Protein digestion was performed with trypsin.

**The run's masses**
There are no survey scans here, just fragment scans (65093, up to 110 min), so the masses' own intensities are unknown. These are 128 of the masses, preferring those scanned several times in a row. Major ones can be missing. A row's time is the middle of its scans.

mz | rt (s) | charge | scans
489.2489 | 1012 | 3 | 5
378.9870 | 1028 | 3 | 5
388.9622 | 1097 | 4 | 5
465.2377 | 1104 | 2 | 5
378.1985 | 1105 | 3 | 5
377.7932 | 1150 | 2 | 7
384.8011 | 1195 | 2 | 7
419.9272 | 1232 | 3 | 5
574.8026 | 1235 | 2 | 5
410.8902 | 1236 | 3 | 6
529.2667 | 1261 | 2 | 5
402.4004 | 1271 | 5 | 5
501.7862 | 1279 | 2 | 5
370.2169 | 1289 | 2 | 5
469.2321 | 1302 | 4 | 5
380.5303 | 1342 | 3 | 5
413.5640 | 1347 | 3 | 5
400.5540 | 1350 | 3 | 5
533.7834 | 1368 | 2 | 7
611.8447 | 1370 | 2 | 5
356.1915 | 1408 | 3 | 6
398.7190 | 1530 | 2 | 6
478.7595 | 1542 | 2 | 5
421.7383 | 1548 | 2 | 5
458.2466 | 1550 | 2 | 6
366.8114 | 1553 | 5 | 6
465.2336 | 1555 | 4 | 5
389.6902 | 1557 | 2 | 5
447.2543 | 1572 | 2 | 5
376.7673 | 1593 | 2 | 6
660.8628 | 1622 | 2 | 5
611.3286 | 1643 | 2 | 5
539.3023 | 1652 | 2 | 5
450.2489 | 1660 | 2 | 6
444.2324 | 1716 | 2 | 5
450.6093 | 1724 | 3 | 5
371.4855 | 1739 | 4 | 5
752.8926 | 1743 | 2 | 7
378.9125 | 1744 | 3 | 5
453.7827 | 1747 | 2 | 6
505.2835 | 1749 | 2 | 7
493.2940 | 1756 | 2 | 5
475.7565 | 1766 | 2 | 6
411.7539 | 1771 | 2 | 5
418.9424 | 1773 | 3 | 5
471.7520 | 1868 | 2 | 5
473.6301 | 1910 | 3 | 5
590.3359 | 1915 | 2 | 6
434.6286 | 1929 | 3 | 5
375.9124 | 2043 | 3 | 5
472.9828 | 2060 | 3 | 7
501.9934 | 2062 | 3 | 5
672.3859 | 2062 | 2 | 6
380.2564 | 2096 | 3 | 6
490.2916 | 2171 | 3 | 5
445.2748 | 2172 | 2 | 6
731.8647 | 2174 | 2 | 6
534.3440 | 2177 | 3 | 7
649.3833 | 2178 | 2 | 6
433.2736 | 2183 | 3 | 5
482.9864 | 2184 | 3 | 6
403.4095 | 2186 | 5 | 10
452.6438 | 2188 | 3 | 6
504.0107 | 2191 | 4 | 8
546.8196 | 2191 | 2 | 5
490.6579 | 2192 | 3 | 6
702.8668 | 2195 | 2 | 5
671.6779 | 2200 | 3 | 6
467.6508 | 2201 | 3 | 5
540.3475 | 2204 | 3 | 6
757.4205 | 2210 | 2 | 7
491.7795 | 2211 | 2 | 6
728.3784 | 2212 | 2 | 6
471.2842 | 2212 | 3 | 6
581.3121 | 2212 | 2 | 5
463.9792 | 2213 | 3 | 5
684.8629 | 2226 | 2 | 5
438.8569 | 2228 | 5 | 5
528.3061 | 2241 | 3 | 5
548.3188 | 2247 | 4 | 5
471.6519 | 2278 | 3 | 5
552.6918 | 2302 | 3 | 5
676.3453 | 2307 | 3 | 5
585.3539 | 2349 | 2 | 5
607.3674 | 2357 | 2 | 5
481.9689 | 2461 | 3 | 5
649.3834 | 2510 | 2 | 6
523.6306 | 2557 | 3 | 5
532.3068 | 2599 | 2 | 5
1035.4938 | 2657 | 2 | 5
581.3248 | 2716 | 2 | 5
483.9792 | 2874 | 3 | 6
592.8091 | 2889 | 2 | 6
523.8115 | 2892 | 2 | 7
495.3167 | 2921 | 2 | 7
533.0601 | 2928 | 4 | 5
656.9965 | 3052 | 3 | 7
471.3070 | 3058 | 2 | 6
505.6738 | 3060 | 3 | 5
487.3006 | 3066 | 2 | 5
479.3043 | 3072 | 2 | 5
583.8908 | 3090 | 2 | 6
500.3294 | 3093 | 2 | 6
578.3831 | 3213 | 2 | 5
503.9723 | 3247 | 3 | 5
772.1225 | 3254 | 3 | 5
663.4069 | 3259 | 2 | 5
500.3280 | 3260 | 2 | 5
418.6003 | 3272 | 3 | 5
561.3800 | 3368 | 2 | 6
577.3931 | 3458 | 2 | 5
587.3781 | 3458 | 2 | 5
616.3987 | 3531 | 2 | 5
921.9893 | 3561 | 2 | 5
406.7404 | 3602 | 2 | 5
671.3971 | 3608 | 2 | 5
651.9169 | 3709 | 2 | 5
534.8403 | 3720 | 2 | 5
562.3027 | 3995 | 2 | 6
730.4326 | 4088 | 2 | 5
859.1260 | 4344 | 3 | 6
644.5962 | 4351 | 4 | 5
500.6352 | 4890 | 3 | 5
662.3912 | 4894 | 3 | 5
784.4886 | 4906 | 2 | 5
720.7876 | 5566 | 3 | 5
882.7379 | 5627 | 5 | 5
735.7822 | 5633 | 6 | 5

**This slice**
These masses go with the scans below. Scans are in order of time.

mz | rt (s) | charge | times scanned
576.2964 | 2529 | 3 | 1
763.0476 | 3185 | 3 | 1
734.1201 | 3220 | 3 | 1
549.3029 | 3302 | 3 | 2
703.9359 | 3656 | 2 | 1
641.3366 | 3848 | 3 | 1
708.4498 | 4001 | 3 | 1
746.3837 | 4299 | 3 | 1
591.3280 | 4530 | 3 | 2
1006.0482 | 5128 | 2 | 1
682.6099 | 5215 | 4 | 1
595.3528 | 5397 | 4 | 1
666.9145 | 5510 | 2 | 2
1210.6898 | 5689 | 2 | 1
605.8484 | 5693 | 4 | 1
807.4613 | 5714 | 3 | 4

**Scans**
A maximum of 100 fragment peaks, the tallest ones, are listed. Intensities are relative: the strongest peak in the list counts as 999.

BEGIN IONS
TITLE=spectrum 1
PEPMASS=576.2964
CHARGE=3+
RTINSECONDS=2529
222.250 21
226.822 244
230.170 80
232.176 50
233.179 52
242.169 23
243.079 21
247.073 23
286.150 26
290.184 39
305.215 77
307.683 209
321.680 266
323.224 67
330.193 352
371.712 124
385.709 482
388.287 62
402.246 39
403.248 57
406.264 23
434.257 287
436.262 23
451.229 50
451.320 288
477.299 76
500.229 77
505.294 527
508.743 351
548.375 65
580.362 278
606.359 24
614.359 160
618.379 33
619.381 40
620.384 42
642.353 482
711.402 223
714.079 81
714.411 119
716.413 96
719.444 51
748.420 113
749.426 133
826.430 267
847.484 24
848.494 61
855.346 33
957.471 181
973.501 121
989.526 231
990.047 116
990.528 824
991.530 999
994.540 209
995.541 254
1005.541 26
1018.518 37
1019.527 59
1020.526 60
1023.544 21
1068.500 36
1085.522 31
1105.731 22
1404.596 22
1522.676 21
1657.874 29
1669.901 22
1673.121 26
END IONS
Sequence: [TMTpro]-EAHQMDMEK[TMTpro] (99%)
Peaks accounted for: MD internal at 247.07; whole tag at 305.22; b3 2+ at 321.68; b4 2+ at 385.71; a1 at 406.26; b1 at 434.26; b5 2+ at 451.23; y1 at 451.32; a2 at 477.30; b6-NH3 2+ at 500.23; b2 at 505.29; b6 2+ at 508.74; y2 at 580.36; a3 at 614.36; b3 at 642.35; y3 at 711.40; y4 at 826.43; y5 at 957.47; y6-NH3 at 1068.50; y6 at 1085.52

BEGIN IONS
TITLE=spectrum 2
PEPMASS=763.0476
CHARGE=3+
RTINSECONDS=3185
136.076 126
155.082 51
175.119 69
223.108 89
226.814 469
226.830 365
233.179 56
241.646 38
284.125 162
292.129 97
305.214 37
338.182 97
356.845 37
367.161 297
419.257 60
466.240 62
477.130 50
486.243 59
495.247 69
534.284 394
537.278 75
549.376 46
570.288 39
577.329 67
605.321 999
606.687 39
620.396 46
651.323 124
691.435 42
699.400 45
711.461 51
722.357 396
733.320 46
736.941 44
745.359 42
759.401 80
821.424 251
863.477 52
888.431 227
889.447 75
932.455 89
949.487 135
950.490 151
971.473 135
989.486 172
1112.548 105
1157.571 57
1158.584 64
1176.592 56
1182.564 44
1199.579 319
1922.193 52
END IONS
Sequence: [TMTpro]-NDAPGETVSYQVANAQYR (99%)
Peaks accounted for: imm(Y) at 136.08; PG internal at 155.08; y1 at 175.12; DAP internal at 284.13; YQ internal at 292.13; whole tag at 305.21; y2 at 338.18; b1 at 419.26; y3 at 466.24; b2 at 534.28; y4 at 537.28; a3 at 577.33; b3 at 605.32; y5 at 651.32; y6 at 722.36; b5 at 759.40; y7 at 821.42; b6 at 888.43; y8-NH3 at 932.46; y8 at 949.49; y8 13C at 950.49; b7-H2O at 971.47; b7 at 989.49; y9 at 1112.55; b9-H2O at 1157.57; b9-H2O 13C at 1158.58; y10-NH3 at 1182.56; y10 at 1199.58

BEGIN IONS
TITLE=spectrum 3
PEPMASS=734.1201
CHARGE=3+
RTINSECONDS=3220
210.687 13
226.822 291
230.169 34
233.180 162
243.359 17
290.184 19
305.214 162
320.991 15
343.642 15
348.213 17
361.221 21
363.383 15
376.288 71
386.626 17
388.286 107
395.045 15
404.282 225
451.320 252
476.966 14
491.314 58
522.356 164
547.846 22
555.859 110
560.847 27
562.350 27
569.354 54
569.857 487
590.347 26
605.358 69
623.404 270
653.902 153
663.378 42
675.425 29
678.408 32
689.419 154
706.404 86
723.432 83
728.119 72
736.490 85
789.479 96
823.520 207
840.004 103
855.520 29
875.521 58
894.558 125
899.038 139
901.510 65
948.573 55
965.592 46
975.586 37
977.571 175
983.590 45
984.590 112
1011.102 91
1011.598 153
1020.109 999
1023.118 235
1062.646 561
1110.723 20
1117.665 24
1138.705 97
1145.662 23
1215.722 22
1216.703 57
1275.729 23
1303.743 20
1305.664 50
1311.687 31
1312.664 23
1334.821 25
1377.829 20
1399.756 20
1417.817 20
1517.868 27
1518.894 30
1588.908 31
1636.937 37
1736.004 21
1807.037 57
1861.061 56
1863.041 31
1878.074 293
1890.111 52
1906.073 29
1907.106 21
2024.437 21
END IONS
Sequence: [TMTpro]-VSNTK[TMTpro]PAASLTAK[TMTpro] (99%)
Peaks accounted for: whole tag at 305.21; a1 at 376.29; b1 at 404.28; y1 at 451.32; b2 at 491.31; y2 at 522.36; b5-H2O 2+ at 560.85; b5 2+ at 569.86; b3 at 605.36; y3 at 623.40; b7 2+ at 653.90; a4 at 678.41; b8 2+ at 689.42; b4 at 706.40; p-H2O 3+ at 728.12; y4 at 736.49; b10 2+ at 789.48; y5 at 823.52; b11 2+ at 840.00; y11 2+ at 855.52; b12 2+ at 875.52; y6 at 894.56; y12 2+ at 899.04; y7-NH3 at 948.57; y7 at 965.59; y8 at 1062.65; b5 at 1138.71; b8 at 1377.83

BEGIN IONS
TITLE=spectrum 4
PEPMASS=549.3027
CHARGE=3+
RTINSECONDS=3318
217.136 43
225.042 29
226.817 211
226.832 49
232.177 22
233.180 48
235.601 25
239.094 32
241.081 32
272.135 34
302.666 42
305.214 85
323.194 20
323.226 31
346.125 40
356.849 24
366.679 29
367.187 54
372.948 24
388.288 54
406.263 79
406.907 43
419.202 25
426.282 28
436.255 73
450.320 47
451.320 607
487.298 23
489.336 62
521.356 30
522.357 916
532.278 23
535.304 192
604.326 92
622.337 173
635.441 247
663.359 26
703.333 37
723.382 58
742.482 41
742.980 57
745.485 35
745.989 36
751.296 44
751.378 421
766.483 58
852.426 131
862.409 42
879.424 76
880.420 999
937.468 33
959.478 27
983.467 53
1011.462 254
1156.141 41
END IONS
Sequence: [TMTpro]-TESEEMLAK[TMTpro] (99%)
Peaks accounted for: whole tag at 305.21; ESE internal at 346.13; b1 at 406.26; y1 at 451.32; y2 at 522.36; b2 at 535.30; b3-H2O at 604.33; b3 at 622.34; y3 at 635.44; a4 at 723.38; b4 at 751.38; y4 at 766.48; a5 at 852.43; b5-H2O at 862.41; b5 at 880.42; a6 at 983.47; b6 at 1011.46

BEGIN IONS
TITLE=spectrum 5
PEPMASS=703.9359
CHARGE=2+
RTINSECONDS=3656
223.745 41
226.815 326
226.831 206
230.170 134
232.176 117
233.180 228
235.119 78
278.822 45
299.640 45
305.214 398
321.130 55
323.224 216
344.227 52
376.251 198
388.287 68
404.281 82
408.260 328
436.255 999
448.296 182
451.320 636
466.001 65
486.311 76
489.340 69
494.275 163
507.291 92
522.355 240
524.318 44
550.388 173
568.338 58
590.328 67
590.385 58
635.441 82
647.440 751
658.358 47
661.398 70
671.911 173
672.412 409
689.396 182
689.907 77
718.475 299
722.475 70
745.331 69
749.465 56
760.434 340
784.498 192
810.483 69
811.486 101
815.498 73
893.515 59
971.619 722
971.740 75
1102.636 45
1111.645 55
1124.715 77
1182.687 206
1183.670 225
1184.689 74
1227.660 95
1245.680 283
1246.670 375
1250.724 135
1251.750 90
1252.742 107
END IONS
Sequence: [TMTpro]-MPGVAPVK[TMTpro] (99%)
Peaks accounted for: whole tag at 305.21; a1 at 408.26; b1 at 436.26; y1 at 451.32; y7 2+ at 486.31; y2 at 550.39; b3 at 590.33; y3 at 647.44; a4 at 661.40; b4 at 689.40; y4 at 718.48; b5 at 760.43; y7 at 971.62

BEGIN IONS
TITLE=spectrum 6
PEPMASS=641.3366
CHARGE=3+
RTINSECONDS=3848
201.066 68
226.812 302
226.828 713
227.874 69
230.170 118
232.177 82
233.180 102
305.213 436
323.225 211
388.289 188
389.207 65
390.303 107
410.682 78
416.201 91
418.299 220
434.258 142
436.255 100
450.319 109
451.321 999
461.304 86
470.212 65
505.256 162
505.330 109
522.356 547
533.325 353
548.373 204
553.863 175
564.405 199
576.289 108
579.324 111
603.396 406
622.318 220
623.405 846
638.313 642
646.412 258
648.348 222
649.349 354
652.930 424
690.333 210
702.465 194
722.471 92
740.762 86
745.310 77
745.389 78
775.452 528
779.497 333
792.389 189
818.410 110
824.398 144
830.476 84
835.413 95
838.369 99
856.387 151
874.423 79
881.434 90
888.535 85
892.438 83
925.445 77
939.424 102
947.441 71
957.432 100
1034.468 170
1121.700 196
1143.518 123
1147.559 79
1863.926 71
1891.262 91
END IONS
Sequence: [TMTpro]-EVIELSEQNAAQMR (99%)
Peaks accounted for: whole tag at 305.21; b1 at 434.26; y4 at 505.26; a2 at 505.33; b2 at 533.33; y5 at 576.29; b3 at 646.41; y6 at 690.33; b4 at 775.45; b5 at 888.54; y8 at 947.44; y9 at 1034.47; y10 at 1147.56

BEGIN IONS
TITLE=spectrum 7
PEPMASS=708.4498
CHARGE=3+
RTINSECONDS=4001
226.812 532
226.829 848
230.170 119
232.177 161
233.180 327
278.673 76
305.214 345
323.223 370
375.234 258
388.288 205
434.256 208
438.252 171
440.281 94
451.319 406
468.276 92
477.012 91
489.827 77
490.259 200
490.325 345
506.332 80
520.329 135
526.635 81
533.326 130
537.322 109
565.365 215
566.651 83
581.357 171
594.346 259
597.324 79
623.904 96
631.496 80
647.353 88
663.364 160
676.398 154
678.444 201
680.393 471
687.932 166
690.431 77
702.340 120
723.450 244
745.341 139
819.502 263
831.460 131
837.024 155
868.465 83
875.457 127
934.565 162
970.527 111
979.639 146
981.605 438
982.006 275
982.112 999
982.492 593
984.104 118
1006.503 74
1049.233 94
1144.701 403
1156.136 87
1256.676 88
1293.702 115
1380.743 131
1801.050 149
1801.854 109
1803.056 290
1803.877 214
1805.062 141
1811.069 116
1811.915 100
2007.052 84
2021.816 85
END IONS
Sequence: [TMTpro]-ELK[TMTpro]PLGQALNK[TMTpro] (99%)
Peaks accounted for: whole tag at 305.21; b1 at 434.26; y1 at 451.32; b3 2+ at 490.33; y2 at 565.37; b6 2+ at 623.90; y3 at 678.44; b7 2+ at 687.93; b8 2+ at 723.45; b10 2+ at 837.02; y6 at 934.57; b3 at 979.64; y8 at 1144.70

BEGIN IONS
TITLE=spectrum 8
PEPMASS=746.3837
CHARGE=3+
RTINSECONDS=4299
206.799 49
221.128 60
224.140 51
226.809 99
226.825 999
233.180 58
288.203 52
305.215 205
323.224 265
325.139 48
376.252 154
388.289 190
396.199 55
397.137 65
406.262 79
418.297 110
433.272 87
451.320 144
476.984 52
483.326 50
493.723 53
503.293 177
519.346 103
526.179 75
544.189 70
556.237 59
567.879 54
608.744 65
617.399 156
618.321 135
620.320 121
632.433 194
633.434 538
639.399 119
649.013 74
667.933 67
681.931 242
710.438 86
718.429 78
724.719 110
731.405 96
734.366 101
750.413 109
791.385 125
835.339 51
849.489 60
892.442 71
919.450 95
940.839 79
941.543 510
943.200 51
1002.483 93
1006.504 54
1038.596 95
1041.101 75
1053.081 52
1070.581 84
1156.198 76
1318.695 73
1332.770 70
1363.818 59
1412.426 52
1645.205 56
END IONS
Sequence: [TMTpro]-AEDNGQTFEPLIDVQTR (99%)
Peaks accounted for: whole tag at 305.22; b1 at 376.25; y4 at 503.29; y5 at 618.32; b3 at 620.32; y6 at 731.41; b4 at 734.37; b5 at 791.39; b6 at 919.45; y8 at 941.54; b7-H2O at 1002.48; y9 at 1070.58; y11 at 1318.70

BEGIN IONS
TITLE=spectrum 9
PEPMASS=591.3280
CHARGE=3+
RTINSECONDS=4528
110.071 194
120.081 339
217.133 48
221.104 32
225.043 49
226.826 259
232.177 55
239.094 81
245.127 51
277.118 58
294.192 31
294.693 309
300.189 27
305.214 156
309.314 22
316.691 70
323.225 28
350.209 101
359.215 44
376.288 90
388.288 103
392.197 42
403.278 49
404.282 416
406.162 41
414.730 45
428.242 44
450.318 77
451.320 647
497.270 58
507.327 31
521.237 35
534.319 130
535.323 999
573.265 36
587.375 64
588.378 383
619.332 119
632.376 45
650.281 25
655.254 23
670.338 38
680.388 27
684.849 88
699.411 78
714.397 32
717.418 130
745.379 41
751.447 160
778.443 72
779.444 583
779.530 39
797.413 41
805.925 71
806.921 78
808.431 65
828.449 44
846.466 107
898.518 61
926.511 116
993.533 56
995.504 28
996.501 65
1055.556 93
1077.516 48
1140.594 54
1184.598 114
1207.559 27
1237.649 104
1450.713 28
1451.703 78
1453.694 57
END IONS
Sequence: [TMTpro]-VMPFFEQ[Deamidated]HK[TMTpro] (99%)
Peaks accounted for: imm(H) at 110.07; imm(F) at 120.08; PF-CO internal at 217.13; PF internal at 245.13; FE internal at 277.12; y2 2+ at 294.69; whole tag at 305.21; y3 2+ at 359.22; a1 at 376.29; PFF internal at 392.20; b1 at 404.28; FEQ[Deamidated] internal at 406.16; y4-H2O 2+ at 414.73; y1 at 451.32; y5 2+ at 497.27; a2 at 507.33; PFFE internal at 521.24; b2 at 535.32; y2 at 588.38; y7 2+ at 619.33; b3 at 632.38; PFFEQ[Deamidated] internal at 650.28; y8 2+ at 684.85; y3-H2O at 699.41; y3 at 717.42; a4 at 751.45; b4 at 779.44; y4-H2O at 828.45; y4 at 846.47; a5 at 898.52; b5 at 926.51; y5 at 993.53; b6 at 1055.56; y6 at 1140.59; b7 at 1184.60; y7 at 1237.65

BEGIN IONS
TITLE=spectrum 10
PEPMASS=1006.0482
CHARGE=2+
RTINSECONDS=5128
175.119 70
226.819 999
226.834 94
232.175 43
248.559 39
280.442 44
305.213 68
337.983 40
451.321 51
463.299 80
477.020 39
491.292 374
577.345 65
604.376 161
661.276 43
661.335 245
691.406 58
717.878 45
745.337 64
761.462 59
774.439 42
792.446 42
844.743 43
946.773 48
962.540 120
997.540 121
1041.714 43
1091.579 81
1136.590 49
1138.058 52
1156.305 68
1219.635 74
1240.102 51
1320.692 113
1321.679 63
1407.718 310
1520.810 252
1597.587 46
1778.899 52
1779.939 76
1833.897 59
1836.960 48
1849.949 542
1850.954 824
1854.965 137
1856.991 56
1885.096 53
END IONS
Sequence: [TMTpro]-WLSTQESNALFLAAR (99%)
Peaks accounted for: y1 at 175.12; whole tag at 305.21; a1 at 463.30; b1 at 491.29; y5 at 577.35; b2 at 604.38; b3 at 691.41; y7 at 761.46; b4-H2O at 774.44; b4 at 792.45; y9 at 962.54; p-NH3 2+ at 997.54; y10 at 1091.58; b7 at 1136.59; y11 at 1219.64; y12 at 1320.69; b9 at 1321.68; y13 at 1407.72; y14 at 1520.81; b14 at 1836.96

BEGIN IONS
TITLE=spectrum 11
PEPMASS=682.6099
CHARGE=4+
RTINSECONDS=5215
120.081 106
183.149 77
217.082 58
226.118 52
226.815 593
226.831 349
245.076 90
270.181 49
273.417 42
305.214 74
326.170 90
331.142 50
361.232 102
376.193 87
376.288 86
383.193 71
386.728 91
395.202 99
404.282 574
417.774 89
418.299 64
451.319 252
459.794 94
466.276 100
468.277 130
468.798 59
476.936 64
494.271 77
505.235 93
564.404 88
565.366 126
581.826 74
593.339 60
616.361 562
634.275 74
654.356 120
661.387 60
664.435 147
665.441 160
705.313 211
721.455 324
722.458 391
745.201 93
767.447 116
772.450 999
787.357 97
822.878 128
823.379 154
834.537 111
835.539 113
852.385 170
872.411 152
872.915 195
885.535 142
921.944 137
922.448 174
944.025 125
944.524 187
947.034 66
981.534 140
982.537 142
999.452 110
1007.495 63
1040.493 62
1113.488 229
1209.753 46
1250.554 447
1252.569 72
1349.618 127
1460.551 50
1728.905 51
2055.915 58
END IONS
Sequence: [TMTpro]-VPDVGIVVASHVHNFFAEESNR (99%)
Peaks accounted for: imm(F) at 120.08; ES internal at 217.08; VGI internal at 270.18; whole tag at 305.21; y3 at 376.19; a1 at 376.29; VASH internal at 395.20; b1 at 404.28; y4 at 505.24; b3 at 616.36; y5 at 634.28; y6 at 705.31; b5 at 772.45; y13 2+ at 787.36; y14 2+ at 822.88; y14 2+ 13C at 823.38; y7 at 852.39; y15 2+ at 872.41; y15 2+ 13C at 872.92; b6 at 885.54; y16 2+ at 921.94; y16 2+ 13C at 922.45; y8 at 999.45; y9 at 1113.49; y10 at 1250.55; y11 at 1349.62

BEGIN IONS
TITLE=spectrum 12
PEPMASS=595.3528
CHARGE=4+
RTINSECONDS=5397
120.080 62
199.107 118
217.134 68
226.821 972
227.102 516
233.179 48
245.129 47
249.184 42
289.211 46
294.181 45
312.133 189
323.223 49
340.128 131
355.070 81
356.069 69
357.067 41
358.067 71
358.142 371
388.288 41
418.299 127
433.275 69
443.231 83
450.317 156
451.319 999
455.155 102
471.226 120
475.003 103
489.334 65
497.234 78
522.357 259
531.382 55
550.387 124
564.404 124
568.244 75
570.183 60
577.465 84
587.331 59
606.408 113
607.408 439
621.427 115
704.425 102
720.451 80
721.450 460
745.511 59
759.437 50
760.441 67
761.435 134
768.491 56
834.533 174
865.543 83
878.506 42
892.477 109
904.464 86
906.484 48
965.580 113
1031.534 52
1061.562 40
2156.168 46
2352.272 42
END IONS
Sequence: [TMTpro]-IANGEDVGLLAGVPFGIK[TMTpro] (90%)
Peaks accounted for: imm(F) at 120.08; b1 at 418.30; y5 2+ at 433.28; y1 at 451.32; b2 at 489.33; y2 at 564.40; y3 at 621.43; y4 at 768.49; y5 at 865.54; b6 at 904.46

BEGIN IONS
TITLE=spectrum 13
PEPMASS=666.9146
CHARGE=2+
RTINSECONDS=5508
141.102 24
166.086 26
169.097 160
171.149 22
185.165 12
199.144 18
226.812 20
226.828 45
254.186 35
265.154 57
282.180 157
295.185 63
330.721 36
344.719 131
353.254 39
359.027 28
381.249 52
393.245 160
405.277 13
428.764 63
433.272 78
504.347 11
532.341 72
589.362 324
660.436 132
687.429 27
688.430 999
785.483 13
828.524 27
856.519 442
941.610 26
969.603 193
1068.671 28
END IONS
Sequence: [TMTpro]-QVGVPALVVF (99%)
Peaks accounted for: PA-CO internal at 141.10; y1 at 166.09; PA internal at 169.10; VV-CO internal at 171.15; VV internal at 199.14; y2 at 265.15; PAL internal at 282.18; VPAL internal at 381.25; a1 at 405.28; b1 at 433.27; a2 at 504.35; b2 at 532.34; b3 at 589.36; a4 at 660.44; b4 at 688.43; b5 at 785.48; a6 at 828.52; b6 at 856.52; a7 at 941.61; b7 at 969.60; b8 at 1068.67

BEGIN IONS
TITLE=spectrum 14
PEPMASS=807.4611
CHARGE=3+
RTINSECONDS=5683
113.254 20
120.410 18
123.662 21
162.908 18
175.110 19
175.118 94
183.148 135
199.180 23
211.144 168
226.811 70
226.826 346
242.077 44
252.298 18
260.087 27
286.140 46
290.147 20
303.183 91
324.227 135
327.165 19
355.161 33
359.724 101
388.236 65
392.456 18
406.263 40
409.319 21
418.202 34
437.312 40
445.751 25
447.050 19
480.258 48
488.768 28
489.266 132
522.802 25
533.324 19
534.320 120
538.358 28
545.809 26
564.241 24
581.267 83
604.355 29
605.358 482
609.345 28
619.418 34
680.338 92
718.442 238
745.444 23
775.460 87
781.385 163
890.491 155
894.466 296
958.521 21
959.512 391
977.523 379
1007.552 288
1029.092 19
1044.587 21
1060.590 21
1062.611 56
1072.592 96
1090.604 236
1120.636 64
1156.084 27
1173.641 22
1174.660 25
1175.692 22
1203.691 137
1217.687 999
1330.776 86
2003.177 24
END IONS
Sequence: [TMTpro]-TQALGDSIIPIIITVYQDR (99%)
Peaks accounted for: y1 at 175.12; IP-CO internal at 183.15; IP internal at 211.14; GDS-H2O internal at 242.08; GDS internal at 260.09; LGD internal at 286.14; y2 at 290.15; IIP internal at 324.23; b1 at 406.26; y3 at 418.20; IIPI internal at 437.31; b2 at 534.32; PIIIT internal at 538.36; y4-NH3 at 564.24; y4 at 581.27; b3 at 605.36; y10 2+ at 609.35; y5 at 680.34; b4 at 718.44; b5 at 775.46; y6 at 781.39; b6 at 890.49; y7 at 894.47; b7-H2O at 959.51; b7 at 977.52; y8 at 1007.55; a8 at 1062.61; b8-H2O at 1072.59; b8 at 1090.60; y9 at 1120.64; a9 at 1175.69; b9 at 1203.69; y10 at 1217.69; y11 at 1330.78; b16 at 2003.18

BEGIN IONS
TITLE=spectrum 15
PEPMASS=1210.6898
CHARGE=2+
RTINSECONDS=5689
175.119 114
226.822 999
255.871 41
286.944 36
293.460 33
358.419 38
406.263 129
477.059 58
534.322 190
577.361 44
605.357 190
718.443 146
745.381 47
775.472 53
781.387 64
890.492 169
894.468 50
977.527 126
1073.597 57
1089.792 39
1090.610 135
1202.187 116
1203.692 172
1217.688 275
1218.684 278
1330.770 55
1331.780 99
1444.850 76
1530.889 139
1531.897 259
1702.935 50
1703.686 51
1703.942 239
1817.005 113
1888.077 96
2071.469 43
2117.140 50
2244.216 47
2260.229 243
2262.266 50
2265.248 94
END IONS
Same neutral mass as scan 14, at another charge and at about the same time. Recurring here: scan 14's b7, b8, b9, y1, y6, y7, y10 and y11.
Sequence: [TMTpro]-TQALGDSIIPIIITVYQDR (99%)
Peaks accounted for: y1 at 175.12; b1 at 406.26; b2 at 534.32; a3 at 577.36; b3 at 605.36; b4 at 718.44; b5 at 775.47; y6 at 781.39; b6 at 890.49; y7 at 894.47; b7 at 977.53; b8 at 1090.61; p-NH3 2+ at 1202.19; b9 at 1203.69; y10 at 1217.69; y10 13C at 1218.68; y11 at 1330.77; y13 at 1530.89; y15 at 1702.94

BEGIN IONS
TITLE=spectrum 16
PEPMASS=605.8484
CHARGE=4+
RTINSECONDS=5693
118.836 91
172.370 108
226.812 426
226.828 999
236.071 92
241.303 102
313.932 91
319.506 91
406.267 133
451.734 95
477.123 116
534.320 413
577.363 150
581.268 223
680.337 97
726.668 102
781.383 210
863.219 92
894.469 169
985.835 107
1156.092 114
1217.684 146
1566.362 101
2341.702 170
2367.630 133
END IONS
The same neutral mass as scan 15, in a different charge state and at about the same time. Recurring here: that scan's b2, y6, y7 and y10.
Sequence: [TMTpro]-TQALGDSIIPIIITVYQDR (90%)
Peaks accounted for: b2 at 534.32; a3 at 577.36; y4 at 581.27; y5 at 680.34; y6 at 781.38; y7 at 894.47; y10 at 1217.68

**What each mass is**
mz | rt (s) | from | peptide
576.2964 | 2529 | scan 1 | [TMTpro]-EAHQMDMEK[TMTpro]
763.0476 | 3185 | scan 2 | [TMTpro]-NDAPGETVSYQVANAQYR
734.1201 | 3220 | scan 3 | [TMTpro]-VSNTK[TMTpro]PAASLTAK[TMTpro]
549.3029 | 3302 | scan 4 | [TMTpro]-TESEEMLAK[TMTpro]
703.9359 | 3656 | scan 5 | [TMTpro]-MPGVAPVK[TMTpro]
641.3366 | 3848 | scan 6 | [TMTpro]-EVIELSEQNAAQMR
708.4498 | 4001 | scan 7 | [TMTpro]-ELK[TMTpro]PLGQALNK[TMTpro]
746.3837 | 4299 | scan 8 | [TMTpro]-AEDNGQTFEPLIDVQTR
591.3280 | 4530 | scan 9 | [TMTpro]-VMPFFEQ[Deamidated]HK[TMTpro]
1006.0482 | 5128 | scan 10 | [TMTpro]-WLSTQESNALFLAAR
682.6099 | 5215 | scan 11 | [TMTpro]-VPDVGIVVASHVHNFFAEESNR
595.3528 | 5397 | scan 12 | [TMTpro]-IANGEDVGLLAGVPFGIK[TMTpro]
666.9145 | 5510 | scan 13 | [TMTpro]-QVGVPALVVF
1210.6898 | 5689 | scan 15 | [TMTpro]-TQALGDSIIPIIITVYQDR
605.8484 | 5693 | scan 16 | [TMTpro]-TQALGDSIIPIIITVYQDR
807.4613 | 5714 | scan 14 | [TMTpro]-TQALGDSIIPIIITVYQDR